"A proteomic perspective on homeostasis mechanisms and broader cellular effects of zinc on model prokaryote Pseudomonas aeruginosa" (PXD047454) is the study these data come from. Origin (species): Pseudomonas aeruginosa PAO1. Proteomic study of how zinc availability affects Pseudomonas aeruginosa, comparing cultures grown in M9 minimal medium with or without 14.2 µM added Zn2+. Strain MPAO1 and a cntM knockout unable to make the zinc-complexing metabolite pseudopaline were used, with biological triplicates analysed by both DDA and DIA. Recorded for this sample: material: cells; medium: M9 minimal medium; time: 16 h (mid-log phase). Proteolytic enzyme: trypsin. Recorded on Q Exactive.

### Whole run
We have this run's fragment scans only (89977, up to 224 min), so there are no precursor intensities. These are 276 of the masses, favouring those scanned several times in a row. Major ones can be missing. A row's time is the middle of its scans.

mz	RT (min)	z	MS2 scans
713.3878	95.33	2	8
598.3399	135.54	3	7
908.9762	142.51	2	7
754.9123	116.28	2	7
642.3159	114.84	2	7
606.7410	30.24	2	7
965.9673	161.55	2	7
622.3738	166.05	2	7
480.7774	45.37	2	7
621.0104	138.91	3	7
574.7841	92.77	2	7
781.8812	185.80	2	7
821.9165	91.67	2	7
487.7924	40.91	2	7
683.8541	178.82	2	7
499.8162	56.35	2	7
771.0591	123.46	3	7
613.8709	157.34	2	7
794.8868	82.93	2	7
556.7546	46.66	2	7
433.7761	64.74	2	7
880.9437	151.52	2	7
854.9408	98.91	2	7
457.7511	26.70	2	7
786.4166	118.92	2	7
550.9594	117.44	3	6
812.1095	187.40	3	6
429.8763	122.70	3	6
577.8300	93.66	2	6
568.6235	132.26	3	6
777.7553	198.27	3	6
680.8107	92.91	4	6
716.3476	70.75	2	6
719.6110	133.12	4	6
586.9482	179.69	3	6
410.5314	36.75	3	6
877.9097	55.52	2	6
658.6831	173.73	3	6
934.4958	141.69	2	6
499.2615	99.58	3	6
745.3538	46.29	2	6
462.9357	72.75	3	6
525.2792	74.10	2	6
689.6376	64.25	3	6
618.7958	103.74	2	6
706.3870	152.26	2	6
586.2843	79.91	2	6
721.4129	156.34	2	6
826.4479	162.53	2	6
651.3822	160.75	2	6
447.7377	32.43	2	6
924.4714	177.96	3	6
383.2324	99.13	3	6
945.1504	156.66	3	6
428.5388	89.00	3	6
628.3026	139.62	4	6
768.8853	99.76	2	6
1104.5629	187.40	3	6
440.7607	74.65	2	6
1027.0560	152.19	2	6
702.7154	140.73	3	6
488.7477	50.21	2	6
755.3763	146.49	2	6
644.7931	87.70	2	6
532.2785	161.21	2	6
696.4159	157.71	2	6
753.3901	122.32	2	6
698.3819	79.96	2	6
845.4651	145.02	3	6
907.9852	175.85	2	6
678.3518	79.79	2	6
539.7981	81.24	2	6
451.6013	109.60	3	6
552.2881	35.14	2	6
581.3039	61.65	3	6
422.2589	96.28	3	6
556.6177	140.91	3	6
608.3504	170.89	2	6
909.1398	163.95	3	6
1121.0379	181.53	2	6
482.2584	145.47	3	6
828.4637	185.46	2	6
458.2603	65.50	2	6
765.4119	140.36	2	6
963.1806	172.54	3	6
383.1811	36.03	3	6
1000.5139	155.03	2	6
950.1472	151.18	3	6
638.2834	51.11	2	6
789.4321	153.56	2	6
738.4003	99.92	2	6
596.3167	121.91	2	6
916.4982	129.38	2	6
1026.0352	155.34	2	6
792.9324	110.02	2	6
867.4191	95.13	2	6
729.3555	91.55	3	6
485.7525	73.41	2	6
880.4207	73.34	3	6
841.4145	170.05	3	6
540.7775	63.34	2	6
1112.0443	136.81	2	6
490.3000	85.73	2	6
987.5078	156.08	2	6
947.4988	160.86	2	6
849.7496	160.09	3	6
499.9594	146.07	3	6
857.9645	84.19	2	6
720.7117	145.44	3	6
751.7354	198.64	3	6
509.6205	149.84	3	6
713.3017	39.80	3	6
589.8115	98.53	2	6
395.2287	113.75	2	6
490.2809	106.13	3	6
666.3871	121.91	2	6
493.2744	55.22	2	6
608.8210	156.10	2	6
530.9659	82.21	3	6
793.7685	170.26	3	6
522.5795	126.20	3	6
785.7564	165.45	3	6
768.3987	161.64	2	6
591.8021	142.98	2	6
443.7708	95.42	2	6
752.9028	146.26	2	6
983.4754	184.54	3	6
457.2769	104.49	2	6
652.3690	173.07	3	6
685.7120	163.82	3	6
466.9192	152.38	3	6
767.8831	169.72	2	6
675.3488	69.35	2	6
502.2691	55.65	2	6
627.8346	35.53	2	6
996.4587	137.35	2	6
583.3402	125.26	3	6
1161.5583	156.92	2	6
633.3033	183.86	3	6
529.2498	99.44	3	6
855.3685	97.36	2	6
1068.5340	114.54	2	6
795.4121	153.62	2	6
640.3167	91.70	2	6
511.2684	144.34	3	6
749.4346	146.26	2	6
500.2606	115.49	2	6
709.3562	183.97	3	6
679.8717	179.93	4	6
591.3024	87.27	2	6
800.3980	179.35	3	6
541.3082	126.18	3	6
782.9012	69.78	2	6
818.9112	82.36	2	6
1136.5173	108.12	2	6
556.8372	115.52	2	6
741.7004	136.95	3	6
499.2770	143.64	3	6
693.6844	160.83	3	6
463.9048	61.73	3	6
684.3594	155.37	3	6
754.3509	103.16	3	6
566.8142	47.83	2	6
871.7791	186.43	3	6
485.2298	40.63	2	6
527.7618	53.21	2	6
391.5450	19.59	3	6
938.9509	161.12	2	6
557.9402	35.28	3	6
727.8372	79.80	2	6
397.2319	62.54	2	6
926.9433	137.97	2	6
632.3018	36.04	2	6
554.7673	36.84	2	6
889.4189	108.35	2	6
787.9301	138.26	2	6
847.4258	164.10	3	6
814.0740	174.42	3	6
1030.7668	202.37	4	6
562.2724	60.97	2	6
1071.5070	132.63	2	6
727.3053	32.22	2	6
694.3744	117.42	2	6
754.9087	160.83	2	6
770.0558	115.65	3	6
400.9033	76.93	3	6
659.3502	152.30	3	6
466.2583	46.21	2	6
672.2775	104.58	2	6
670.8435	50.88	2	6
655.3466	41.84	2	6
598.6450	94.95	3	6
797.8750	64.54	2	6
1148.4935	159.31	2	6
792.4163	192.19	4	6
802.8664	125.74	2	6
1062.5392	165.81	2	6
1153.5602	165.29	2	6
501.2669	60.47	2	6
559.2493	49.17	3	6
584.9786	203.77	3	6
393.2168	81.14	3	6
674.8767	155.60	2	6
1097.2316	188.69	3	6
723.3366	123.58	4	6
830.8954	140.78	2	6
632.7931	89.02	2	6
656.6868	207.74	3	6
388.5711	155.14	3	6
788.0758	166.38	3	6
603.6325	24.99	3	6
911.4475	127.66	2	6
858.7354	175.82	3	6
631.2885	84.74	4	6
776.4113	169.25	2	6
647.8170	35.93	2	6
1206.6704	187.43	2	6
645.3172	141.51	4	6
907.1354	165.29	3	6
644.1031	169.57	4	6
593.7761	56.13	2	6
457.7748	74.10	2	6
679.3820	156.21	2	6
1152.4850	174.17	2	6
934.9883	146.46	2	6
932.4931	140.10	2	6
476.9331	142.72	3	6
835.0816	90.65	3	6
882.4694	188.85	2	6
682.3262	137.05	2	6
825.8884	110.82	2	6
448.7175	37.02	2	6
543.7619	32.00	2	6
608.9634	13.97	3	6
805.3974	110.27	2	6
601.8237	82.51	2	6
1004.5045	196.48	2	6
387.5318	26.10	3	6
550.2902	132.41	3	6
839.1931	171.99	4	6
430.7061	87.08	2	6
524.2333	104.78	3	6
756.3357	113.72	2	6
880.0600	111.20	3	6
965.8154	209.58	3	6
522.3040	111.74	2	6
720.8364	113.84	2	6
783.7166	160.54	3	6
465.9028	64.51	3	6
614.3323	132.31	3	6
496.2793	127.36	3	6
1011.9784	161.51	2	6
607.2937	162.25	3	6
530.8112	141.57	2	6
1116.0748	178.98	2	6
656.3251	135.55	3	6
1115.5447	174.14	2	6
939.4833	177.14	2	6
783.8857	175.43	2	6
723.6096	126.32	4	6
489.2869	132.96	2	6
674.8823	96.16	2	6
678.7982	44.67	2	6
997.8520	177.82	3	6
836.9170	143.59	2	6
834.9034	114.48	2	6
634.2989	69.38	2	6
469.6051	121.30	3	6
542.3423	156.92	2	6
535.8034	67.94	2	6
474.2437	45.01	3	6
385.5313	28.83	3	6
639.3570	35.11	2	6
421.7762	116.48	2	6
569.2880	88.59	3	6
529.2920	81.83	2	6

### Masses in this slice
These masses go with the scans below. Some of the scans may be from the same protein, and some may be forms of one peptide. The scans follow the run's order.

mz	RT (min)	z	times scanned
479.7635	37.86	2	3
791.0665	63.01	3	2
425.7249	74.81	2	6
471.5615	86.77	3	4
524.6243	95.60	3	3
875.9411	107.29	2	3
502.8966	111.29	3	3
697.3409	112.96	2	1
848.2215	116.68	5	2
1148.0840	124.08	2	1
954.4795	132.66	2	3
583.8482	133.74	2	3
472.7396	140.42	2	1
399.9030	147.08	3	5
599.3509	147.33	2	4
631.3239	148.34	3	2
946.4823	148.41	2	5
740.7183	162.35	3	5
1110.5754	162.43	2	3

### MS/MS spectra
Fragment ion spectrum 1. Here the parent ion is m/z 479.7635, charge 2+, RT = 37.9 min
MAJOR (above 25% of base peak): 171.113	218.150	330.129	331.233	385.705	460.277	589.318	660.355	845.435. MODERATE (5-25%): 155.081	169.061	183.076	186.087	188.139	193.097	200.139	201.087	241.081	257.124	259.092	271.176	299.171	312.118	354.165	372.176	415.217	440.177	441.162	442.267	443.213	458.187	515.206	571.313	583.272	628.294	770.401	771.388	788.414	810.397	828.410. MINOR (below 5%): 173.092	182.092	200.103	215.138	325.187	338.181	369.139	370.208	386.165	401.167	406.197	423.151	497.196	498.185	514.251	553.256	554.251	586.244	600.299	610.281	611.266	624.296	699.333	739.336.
Putative IDs:
#1 LGQAEEIAK: very strong, 99%
Annotation:
y2	218.150
y3	331.233
y4	460.277
y5	589.318
y6	660.355
y7	788.414
y8	845.435
b2	171.113
b3	299.171
b4	370.208
b6	628.294
y2-H2O	200.139
y4-H2O	442.267
y5-H2O	571.313
y7-H2O	770.401
y7-NH3	771.388
y7-H2O++	385.705
y8-NH3	828.410
b6-H2O	610.281
b6-NH3	611.266
a3	271.176
a6	600.299
int. AE-CO	173.092
int. AE-H2O	183.076
int. GQ	186.087
int. QA	200.103
int. AE	201.087
int. EE-H2O	241.081
int. GQA	257.124
int. EE	259.092
int. AEE-H2O	312.118
int. AEE	330.129
int. EEI-H2O	354.165
int. EEI	372.176
int. GQAE	386.165
int. AEEI	443.213
int. QAEE	458.187

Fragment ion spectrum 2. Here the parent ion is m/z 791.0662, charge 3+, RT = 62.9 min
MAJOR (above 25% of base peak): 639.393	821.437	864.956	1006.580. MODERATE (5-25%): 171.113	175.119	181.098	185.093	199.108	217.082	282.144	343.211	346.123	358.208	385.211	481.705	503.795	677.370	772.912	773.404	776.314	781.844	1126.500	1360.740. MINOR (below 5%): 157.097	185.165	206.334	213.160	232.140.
Putative IDs:
#1 SEEPTVSPPSPEQPAAQPAKPAR: strong, 90%
Annotation:
y1	175.119
y3	343.211
y6	639.393
y10	1006.580
y10++	503.795
y13	1360.740
y15++	772.912
y16++	821.437
y17++	864.956
b2	217.082
b3	346.123
int. SP-CO	157.097
int. PT-CO	171.113
int. PT-H2O	181.098
int. SP	185.093
int. PT	199.108
int. SPP	282.144
int. PTVS	385.211

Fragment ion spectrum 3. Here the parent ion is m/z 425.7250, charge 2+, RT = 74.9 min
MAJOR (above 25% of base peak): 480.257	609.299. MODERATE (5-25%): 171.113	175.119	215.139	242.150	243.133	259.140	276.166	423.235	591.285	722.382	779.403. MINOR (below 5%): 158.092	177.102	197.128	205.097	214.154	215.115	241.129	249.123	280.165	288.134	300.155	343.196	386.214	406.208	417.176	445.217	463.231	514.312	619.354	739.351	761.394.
Putative IDs:
#1 AGLEGFTR: very strong, 99%
Annotation:
y1	175.119
y2	276.166
y3	423.235
y4	480.257
y5	609.299
y6	722.382
y7	779.403
b3	242.150
y1-NH3	158.092
y2-NH3	259.140
y3-NH3	406.208
y4-NH3	463.231
y5-H2O	591.285
y7-H2O	761.394
a3	214.154
int. GL	171.113
int. GF-CO	177.102
int. GF	205.097
int. LE-CO	215.139
int. LE	243.133
int. FT	249.123
int. GLE	300.155

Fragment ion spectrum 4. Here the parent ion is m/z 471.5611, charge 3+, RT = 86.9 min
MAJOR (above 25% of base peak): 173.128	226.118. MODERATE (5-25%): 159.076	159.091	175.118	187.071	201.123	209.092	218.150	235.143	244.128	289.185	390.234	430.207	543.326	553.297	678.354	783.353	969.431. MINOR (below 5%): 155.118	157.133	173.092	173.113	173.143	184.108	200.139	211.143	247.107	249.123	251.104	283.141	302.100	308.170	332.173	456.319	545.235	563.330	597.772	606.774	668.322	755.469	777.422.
Putative IDs:
#1 SLDKWDDYTAAK: very strong, 99%
Annotation:
y2	218.150
y3	289.185
y4	390.234
y5	553.297
y6	668.322
y7	783.353
y8	969.431
y10++	606.774
b2	201.123
y2-H2O	200.139
y10-H2O++	597.772
a2	173.128
int. TA	173.092
int. DK	244.128
int. DKW	430.207
int. DKWD	545.235
imm(W)	159.091

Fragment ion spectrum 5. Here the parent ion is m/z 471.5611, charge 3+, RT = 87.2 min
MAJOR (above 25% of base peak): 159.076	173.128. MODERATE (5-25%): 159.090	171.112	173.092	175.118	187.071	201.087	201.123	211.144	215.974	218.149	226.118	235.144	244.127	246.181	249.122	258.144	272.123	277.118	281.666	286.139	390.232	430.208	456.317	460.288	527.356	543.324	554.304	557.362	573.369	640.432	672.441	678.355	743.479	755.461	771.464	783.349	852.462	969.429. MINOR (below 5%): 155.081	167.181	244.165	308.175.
Same precursor as scan 4 and at about the same time. Shared peaks include that scan's b2, y2, y4, y7 and y8.
Putative IDs:
#1 SLDKWDDYTAAK: strong, 90%
Annotation:
y2	218.149
y4	390.232
y7	783.349
y8	969.429
b2	201.123
a2	173.128
int. TAA-H2O	226.118
int. TAA	244.127
int. DKW	430.208
imm(W)	159.090

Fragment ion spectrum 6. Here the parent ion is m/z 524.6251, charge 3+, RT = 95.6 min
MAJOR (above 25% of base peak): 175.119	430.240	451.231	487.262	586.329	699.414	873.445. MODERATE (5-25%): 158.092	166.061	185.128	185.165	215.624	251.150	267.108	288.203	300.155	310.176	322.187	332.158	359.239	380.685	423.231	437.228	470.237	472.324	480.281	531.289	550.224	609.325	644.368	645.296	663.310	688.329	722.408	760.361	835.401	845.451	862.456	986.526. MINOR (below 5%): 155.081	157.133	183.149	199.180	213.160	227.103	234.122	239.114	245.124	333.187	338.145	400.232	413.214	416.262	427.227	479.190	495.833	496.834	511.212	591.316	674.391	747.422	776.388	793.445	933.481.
Putative IDs:
#1 IAHEPDPLLVGPASR: very strong, 99%
Annotation:
y1	175.119
y3	333.187
y4	430.240
y4++	215.624
y5	487.262
y6	586.329
y7	699.414
b2	185.128
b3	322.187
b4	451.231
b6	663.310
b6++	332.158
b7	760.361
b7++	380.685
b8	873.445
b8++	437.228
b9	986.526
y1-NH3	158.092
y2-NH3	245.124
y4-NH3	413.214
y5-NH3	470.237
b6-H2O	645.296
a2	157.133
a8	845.451
int. GP	155.081
int. LV-CO	185.165
int. LV	213.160
int. EP	227.103
int. HE-CO	239.114
int. HE	267.108
int. AHE	338.145
int. HEPD	479.190

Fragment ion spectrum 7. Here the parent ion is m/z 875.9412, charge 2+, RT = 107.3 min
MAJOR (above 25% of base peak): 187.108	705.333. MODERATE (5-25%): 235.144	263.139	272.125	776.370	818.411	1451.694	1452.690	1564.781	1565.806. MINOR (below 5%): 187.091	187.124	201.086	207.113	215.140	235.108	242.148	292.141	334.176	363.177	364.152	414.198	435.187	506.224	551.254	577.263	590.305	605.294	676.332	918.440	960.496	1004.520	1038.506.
Putative IDs:
#1 VYAEAAAAPGHANLDIPA: strong, 90%
Annotation:
y2	187.108
y10	1004.520
b2	263.139
b3	334.176
b6	605.294
b7	676.332
b11	1038.506
b15	1451.694
b16	1564.781
a2	235.144
int. AE	201.086
int. YA-CO	207.113
int. YA	235.108
int. AEA	272.125
int. PGH	292.141
int. APGH	363.177
int. YAE	364.152
int. ANLD	414.198
int. YAEA	435.187
int. PGHANL	590.305
b15 isotope	1452.690

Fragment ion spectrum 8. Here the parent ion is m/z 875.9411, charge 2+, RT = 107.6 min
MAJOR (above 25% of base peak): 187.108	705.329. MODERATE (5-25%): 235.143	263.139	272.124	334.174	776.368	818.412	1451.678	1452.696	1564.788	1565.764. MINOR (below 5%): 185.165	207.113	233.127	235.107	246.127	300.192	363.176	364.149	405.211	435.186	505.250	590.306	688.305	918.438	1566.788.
The same precursor as scan 7 and at about the same time. Recurring here: that scan's b2, b3, b15, b16 and y2.
Putative IDs:
#1 VYAEAAAAPGHANLDIPA: weak, 60%
Annotation:
y2	187.108
y3	300.192
b2	263.139
b3	334.174
b15	1451.678
b16	1564.788
a2	235.143
int. YA-CO	207.113
int. YA	235.107
int. AEA	272.124
int. APGH	363.176
int. YAE	364.149
int. YAEA	435.186
int. PGHANL	590.306

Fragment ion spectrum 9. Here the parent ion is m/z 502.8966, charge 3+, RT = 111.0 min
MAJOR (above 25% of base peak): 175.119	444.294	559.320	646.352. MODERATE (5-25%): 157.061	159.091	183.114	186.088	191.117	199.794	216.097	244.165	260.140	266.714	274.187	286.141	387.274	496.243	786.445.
Putative IDs: no peptide assigned

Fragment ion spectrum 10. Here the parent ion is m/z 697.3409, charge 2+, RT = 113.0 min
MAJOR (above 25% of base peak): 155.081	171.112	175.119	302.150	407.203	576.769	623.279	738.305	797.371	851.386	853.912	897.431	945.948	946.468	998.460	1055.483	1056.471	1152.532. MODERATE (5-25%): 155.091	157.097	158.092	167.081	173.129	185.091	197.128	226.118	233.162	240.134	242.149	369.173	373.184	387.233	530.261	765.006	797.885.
Putative IDs:
#1 AVAPGFIDTDMTR: very strong, 99%
Annotation:
y1	175.119
y3	407.203
y5	623.279
y6	738.305
y7	851.386
y8	998.460
y9	1055.483
y10	1152.532
y10++	576.769
b2	171.112
b3	242.149
y1-NH3	158.092
int. PG	155.081
int. APG	226.118
int. PGF	302.150
int. APGF	373.184
int. PGFID	530.261

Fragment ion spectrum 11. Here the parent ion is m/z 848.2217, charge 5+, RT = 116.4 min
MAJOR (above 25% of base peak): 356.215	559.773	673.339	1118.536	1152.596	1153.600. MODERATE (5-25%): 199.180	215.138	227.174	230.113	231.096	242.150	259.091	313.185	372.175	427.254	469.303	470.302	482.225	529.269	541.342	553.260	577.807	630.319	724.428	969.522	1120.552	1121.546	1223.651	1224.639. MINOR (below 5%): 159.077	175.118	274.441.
Putative IDs:
#1 EEIQAISQKPVALQVASAPHGSSEDSTSASLPANYPYHTR: weak, 60%
Annotation:
y1	175.118
y5	673.339
y9	1118.536
y9++	559.773
b2	259.091
b3	372.175
b11	1223.651
b4-H2O	482.225
b5-H2O	553.260
a2	231.096
int. ASA	230.113
int. IQA	313.185

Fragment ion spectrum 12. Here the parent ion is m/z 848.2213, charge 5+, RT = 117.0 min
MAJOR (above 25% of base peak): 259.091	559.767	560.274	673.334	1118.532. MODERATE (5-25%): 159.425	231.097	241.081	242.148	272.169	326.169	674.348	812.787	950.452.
Putative IDs:
#1 EEIQAISQKPVALQVASAPHGSSEDSTSASLPANYPYHTR: weak, 60%
Annotation:
y5	673.334
y7	950.452
y9	1118.532
y9++	559.767
b2	259.091
b2-H2O	241.081
a2	231.097
int. IQ	242.148
y9++ isotope	560.274

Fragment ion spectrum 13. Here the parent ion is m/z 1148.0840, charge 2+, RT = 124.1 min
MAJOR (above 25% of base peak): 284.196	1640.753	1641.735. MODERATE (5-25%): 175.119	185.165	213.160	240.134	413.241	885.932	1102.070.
Putative IDs:
#1 IVALEKPSSQEQGQWYFQR isolated at M+1: weak, 60%
Annotation:
y1	175.119
y13	1640.753
b2	213.160
b3	284.196
a2	185.165
int. VALE	413.241

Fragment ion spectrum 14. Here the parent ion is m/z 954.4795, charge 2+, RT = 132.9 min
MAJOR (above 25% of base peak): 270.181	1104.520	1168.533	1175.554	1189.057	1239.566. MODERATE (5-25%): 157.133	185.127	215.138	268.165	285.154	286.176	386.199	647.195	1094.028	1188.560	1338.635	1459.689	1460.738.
Putative IDs:
#1 AITVNAVAPGFIDTDM[+15.9949]TR: strong, 90%
Annotation:
y10	1168.533
y11	1239.566
y12	1338.635
b2	185.127
b3	286.176
b3-H2O	268.165
a2	157.133
int. IT	215.138
int. VNA	285.154

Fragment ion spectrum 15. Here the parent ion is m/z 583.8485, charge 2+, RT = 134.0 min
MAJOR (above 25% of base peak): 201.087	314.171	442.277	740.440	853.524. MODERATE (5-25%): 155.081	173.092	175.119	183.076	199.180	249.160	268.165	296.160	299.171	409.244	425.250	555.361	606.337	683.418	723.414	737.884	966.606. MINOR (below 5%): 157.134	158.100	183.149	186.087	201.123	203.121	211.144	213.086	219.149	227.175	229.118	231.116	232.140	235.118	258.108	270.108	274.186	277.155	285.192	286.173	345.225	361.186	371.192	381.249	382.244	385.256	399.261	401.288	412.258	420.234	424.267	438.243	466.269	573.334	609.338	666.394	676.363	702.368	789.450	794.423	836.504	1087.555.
Putative IDs:
#1 EALLGQIPLGR: very strong, 99%
Annotation:
y1	175.119
y2	232.140
y3	345.225
y4	442.277
y5	555.361
y6	683.418
y7	740.440
y8	853.524
y9	966.606
b2	201.087
b3	314.171
y4-H2O	424.267
y4-NH3	425.250
y6-NH3	666.394
y7-NH3	723.414
y8-NH3	836.504
b2-H2O	183.076
b3-H2O	296.160
b4-H2O	409.244
b5-H2O	466.269
a2	173.092
a3	286.173
int. IP-CO	183.149
int. GQ	186.087
int. LL-CO	199.180
int. IP	211.144
int. LL	227.175
int. PLG	268.165
int. LGQ	299.171
int. IPLG	381.249
int. LLGQ	412.258

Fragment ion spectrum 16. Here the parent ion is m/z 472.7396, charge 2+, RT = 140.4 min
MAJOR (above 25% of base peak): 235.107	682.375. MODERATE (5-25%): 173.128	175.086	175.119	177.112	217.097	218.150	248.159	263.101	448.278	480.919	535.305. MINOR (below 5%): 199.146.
Putative IDs:
#1 DFFSSLTK: very strong, 99%
Annotation:
y2	248.159
y4	448.278
y5	535.305
y6	682.375
b2	263.101
a2	235.107

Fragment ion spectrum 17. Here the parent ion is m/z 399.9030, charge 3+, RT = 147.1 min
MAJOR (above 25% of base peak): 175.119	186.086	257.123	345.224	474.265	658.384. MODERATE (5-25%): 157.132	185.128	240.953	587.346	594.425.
Putative IDs:
#1 GIGQAIALELGR: strong, 90%
Annotation:
y1	175.119
y3	345.224
y4	474.265
y5	587.346
y6	658.384
int. AI-CO	157.132
int. AI	185.128
int. GQ	186.086
int. GQA	257.123

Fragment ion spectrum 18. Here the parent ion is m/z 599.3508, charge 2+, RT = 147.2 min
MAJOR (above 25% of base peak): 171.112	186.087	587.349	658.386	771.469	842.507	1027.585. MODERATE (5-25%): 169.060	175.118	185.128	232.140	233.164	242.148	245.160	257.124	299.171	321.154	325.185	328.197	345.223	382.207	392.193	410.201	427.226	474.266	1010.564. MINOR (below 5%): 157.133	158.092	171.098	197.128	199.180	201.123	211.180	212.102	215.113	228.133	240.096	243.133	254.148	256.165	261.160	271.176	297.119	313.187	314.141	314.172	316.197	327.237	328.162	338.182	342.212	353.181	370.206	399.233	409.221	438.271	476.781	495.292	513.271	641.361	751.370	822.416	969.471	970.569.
Same neutral mass as scan 17, at another charge and at about the same time. Shared peaks include scan 17's y1, y3, y4, y5 and y6.
Putative IDs:
#1 GIGQAIALELGR: very strong, 99%
Annotation:
y1	175.118
y2	232.140
y3	345.223
y4	474.266
y5	587.349
y6	658.386
y7	771.469
y8	842.507
y9	970.569
y10	1027.585
b2	171.112
b3	228.133
b5	427.226
y1-NH3	158.092
y2-NH3	215.113
y3-NH3	328.197
y6-NH3	641.361
y9-H2O++	476.781
y10-NH3	1010.564
b4-H2O	338.182
b5-H2O	409.221
b5-NH3	410.201
a5	399.233
int. AI-CO	157.133
int. AI	185.128
int. GQ	186.087
int. LE	243.133
int. AIA	256.165
int. GQA	257.124
int. IGQ	299.171
int. QAI	313.187
int. ALE	314.172
int. IGQA	370.206

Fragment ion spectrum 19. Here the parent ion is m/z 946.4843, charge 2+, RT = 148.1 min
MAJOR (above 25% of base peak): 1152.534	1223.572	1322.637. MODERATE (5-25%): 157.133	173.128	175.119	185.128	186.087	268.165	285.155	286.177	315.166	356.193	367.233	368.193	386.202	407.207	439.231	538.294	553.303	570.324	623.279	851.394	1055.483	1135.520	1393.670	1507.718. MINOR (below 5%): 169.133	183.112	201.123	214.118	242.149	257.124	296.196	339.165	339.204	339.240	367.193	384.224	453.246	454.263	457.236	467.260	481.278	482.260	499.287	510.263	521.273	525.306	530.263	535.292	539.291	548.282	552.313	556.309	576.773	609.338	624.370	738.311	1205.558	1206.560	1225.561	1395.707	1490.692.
Relative to scan 14, this peptide measures about 15.99 Da lighter. Recurring here: that scan's b2 and b3. Moved by the same mass: that scan's y10 to 1152.534, y11 to 1223.572, y12 to 1322.637.
Putative IDs:
#1 AITVNAVAPGFIDTDMTR: very strong, 99%
Annotation:
y1	175.119
y3	407.207
y5	623.279
y6	738.311
y7	851.394
y9	1055.483
y10	1152.534
y10++	576.773
y11	1223.572
y12	1322.637
y13	1393.670
y14	1507.718
b2	185.128
b3	286.177
b5	499.287
b6	570.324
y11-H2O	1205.558
y14-NH3	1490.692
b3-H2O	268.165
b4-H2O	367.233
b5-H2O	481.278
b5-NH3	482.260
b6-H2O	552.313
b6-NH3	553.303
a2	157.133
int. TV-CO	173.128
int. TV-H2O	183.112
int. NA	186.087
int. TV	201.123
int. VN	214.118
int. AVA	242.149
int. VNA	285.155
int. TVN	315.166
int. AVAP	339.204
int. NAVA	356.193
int. VNAV	384.224
int. TVNA	386.202
int. PGFID	530.263
y11-H2O isotope	1206.560

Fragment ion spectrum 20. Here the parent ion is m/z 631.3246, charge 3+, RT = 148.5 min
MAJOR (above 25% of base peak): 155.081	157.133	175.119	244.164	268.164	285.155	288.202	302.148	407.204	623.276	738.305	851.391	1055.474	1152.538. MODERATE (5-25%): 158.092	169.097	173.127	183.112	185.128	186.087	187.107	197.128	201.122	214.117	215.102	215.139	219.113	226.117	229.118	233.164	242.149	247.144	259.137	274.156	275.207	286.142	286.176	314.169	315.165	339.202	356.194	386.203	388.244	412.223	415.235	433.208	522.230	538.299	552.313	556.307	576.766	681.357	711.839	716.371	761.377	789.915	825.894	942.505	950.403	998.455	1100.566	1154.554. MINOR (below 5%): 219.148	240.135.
The same neutral mass as scan 19, in a different charge state and at about the same time. Shared peaks include scan 19's y1, y3, y5, y6, y7, y9, y10 and y10++.
Putative IDs:
#1 AITVNAVAPGFIDTDMTR: very strong, 99%
Annotation:
y1	175.119
y3	407.204
y4	522.230
y5	623.276
y6	738.305
y7	851.391
y8	998.455
y9	1055.474
y10	1152.538
y10++	576.766
b2	185.128
b3	286.176
y1-NH3	158.092
y2-NH3	259.137
b3-H2O	268.164
b6-H2O	552.313
a2	157.133
int. PG	155.081
int. AP	169.097
int. TV-CO	173.127
int. TV-H2O	183.112
int. NA	186.087
int. IT-H2O	197.128
int. TV	201.122
int. VN	214.117
int. IT	215.139
int. APG	226.117
int. ID	229.118
int. AVA	242.149
int. VNA	285.155
int. PGF	302.148
int. TVN	315.165
int. AVAP	339.202
int. NAVA	356.194
int. TVNA	386.203
int. PGFI	415.235
int. GFID	433.208

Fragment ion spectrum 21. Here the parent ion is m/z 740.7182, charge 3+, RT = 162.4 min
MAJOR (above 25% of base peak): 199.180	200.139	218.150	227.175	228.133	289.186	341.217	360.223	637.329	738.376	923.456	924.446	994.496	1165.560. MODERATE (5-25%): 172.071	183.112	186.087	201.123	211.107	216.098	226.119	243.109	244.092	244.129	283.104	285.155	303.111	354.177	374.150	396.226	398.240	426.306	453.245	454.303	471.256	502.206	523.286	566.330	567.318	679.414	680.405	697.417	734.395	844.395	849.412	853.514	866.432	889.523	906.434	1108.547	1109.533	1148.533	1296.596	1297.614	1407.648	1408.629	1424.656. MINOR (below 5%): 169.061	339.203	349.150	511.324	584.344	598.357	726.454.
Putative IDs:
#1 IINIGSVVGAMGNAGQTNYAAAK: very strong, 99%
Annotation:
y2	218.150
y3	289.186
y4	360.223
y5	523.286
y6	637.329
y7	738.376
y8	866.432
y9	923.456
y10	994.496
y12	1165.560
y13	1296.596
y15	1424.656
b2	227.175
b3	341.217
b4	454.303
b5	511.324
b6	598.357
b7	697.417
b9	853.514
y2-H2O	200.139
y2-NH3	201.123
y8-NH3	849.412
y9-NH3	906.434
y12-NH3	1148.533
b7-H2O	679.414
a2	199.180
a4	426.306
int. GN	172.071
int. NA	186.087
int. TN	216.098
int. GSV-H2O	226.119
int. IN	228.133
int. GNA	243.109
int. GSV	244.129
int. NIG	285.155
int. MGN	303.111
int. NYA	349.150
int. AMGN	374.150
int. INIG	398.240

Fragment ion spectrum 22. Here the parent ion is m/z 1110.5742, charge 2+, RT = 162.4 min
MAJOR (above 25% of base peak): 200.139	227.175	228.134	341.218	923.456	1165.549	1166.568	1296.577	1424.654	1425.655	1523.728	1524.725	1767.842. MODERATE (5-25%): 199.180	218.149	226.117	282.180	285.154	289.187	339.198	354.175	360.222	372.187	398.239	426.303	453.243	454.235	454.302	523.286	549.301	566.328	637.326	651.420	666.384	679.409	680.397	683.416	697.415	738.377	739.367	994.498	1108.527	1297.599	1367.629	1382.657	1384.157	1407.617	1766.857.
Same neutral mass as scan 21, at another charge and at about the same time. Recurring here: scan 21's y5, y6, y7, y9, y10, y12, y13 and y15.
Putative IDs:
#1 IINIGSVVGAMGNAGQTNYAAAK: very strong, 99%
Annotation:
y2	218.149
y3	289.187
y4	360.222
y5	523.286
y6	637.326
y7	738.377
y9	923.456
y10	994.498
y11	1108.527
y12	1165.549
y13	1296.577
y14	1367.629
y15	1424.654
y16	1523.728
y19	1766.857
b2	227.175
b3	341.218
b4	454.302
b7	697.415
y2-H2O	200.139
y15-NH3	1407.617
b7-H2O	679.409
b7-NH3	680.397
a2	199.180
a4	426.303
int. IN	228.134
int. NIG	285.154
int. NIGS	372.187
int. INIG	398.239
y15 isotope	1425.655
y16 isotope	1524.725

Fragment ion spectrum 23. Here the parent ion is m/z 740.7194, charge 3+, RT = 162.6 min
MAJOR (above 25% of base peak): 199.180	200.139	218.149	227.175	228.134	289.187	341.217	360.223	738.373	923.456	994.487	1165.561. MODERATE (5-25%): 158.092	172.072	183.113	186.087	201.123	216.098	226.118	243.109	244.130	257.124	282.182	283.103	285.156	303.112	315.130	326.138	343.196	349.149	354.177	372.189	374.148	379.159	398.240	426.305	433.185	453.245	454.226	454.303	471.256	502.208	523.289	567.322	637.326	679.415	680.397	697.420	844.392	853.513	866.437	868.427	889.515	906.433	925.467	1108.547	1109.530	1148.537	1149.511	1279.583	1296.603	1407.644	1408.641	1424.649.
Same neutral mass as scan 22, at another charge and at about the same time. The peaks in common include that scan's y6, y7, y9, y10, y11, y12, y13 and y15.
Putative IDs:
#1 IINIGSVVGAMGNAGQTNYAAAK: very strong, 99%
Annotation:
y2	218.149
y3	289.187
y4	360.223
y5	523.289
y6	637.326
y7	738.373
y8	866.437
y9	923.456
y10	994.487
y11	1108.547
y12	1165.561
y13	1296.603
y15	1424.649
b2	227.175
b3	341.217
b4	454.303
b7	697.420
b9	853.513
y2-H2O	200.139
y2-NH3	201.123
y4-NH3	343.196
y9-NH3	906.433
y12-NH3	1148.537
y13-NH3	1279.583
y15-NH3	1407.644
b7-H2O	679.415
b7-NH3	680.397
a2	199.180
a4	426.305
int. NA-CO	158.092
int. GN	172.072
int. NA	186.087
int. TN	216.098
int. GSV-H2O	226.118
int. IN	228.134
int. GNA	243.109
int. GSV	244.130
int. AGQ	257.124
int. NIG	285.156
int. MGN	303.112
int. NYA	349.149
int. NIGS	372.189
int. AMGN	374.148
int. TNY	379.159
int. INIG	398.240
y15-NH3 isotope	1408.641

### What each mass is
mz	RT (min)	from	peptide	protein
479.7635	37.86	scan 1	LGQAEEIAK	fabG
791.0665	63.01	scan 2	SEEPTVSPPSPEQPAAQPAKPAR	ppk2
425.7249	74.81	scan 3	AGLEGFTR	fabG
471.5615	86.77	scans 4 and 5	SLDKWDDYTAAK	ppk2
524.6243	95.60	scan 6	IAHEPDPLLVGPASR	ppk2
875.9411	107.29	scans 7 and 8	VYAEAAAAPGHANLDIPA	ppk2
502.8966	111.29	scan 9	no label	-
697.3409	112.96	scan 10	AVAPGFIDTDMTR	fabG
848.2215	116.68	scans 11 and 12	EEIQAISQKPVALQVASAPHGSSEDSTSASLPANYPYHTR (uncertain)	ppk2, if the peptide is right
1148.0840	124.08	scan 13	IVALEKPSSQEQGQWYFQR isolated at M+1 (uncertain)	ppk2, if the peptide is right
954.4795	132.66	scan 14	AITVNAVAPGFIDTDM[+15.9949]TR	fabG
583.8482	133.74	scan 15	EALLGQIPLGR	fabG
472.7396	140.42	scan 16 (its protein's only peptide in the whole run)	DFFSSLTK	RNA-directed DNA polymerase (Q9I5L3) (rests on one peptide)
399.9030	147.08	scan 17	GIGQAIALELGR	fabG
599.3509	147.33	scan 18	GIGQAIALELGR	fabG
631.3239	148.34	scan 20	AITVNAVAPGFIDTDMTR	fabG
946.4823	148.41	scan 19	AITVNAVAPGFIDTDMTR	fabG
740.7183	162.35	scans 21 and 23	IINIGSVVGAMGNAGQTNYAAAK	fabG
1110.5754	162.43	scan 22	IINIGSVVGAMGNAGQTNYAAAK	fabG

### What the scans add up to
- Scans 1, 3, 10, 14, 15, 17, 18, 19, 20, 21, 22 and 23: 7 peptides of 3-oxoacyl-[acyl-carrier-protein] reductase FabG (fabG, O54438). These scans cover residues 16-27, 136-166, 176-193 and 201-220 of its 247 residues.
- Scans 2, 4, 5, 6 and 7: 4 peptides of GDP-polyphosphate phosphotransferase (ppk2, Q9I6Z1). These scans cover residues 2-24, 261-272, 318-332 and 340-357 of its 357 residues. Scans 8, 11, 12 and 13 may belong here too.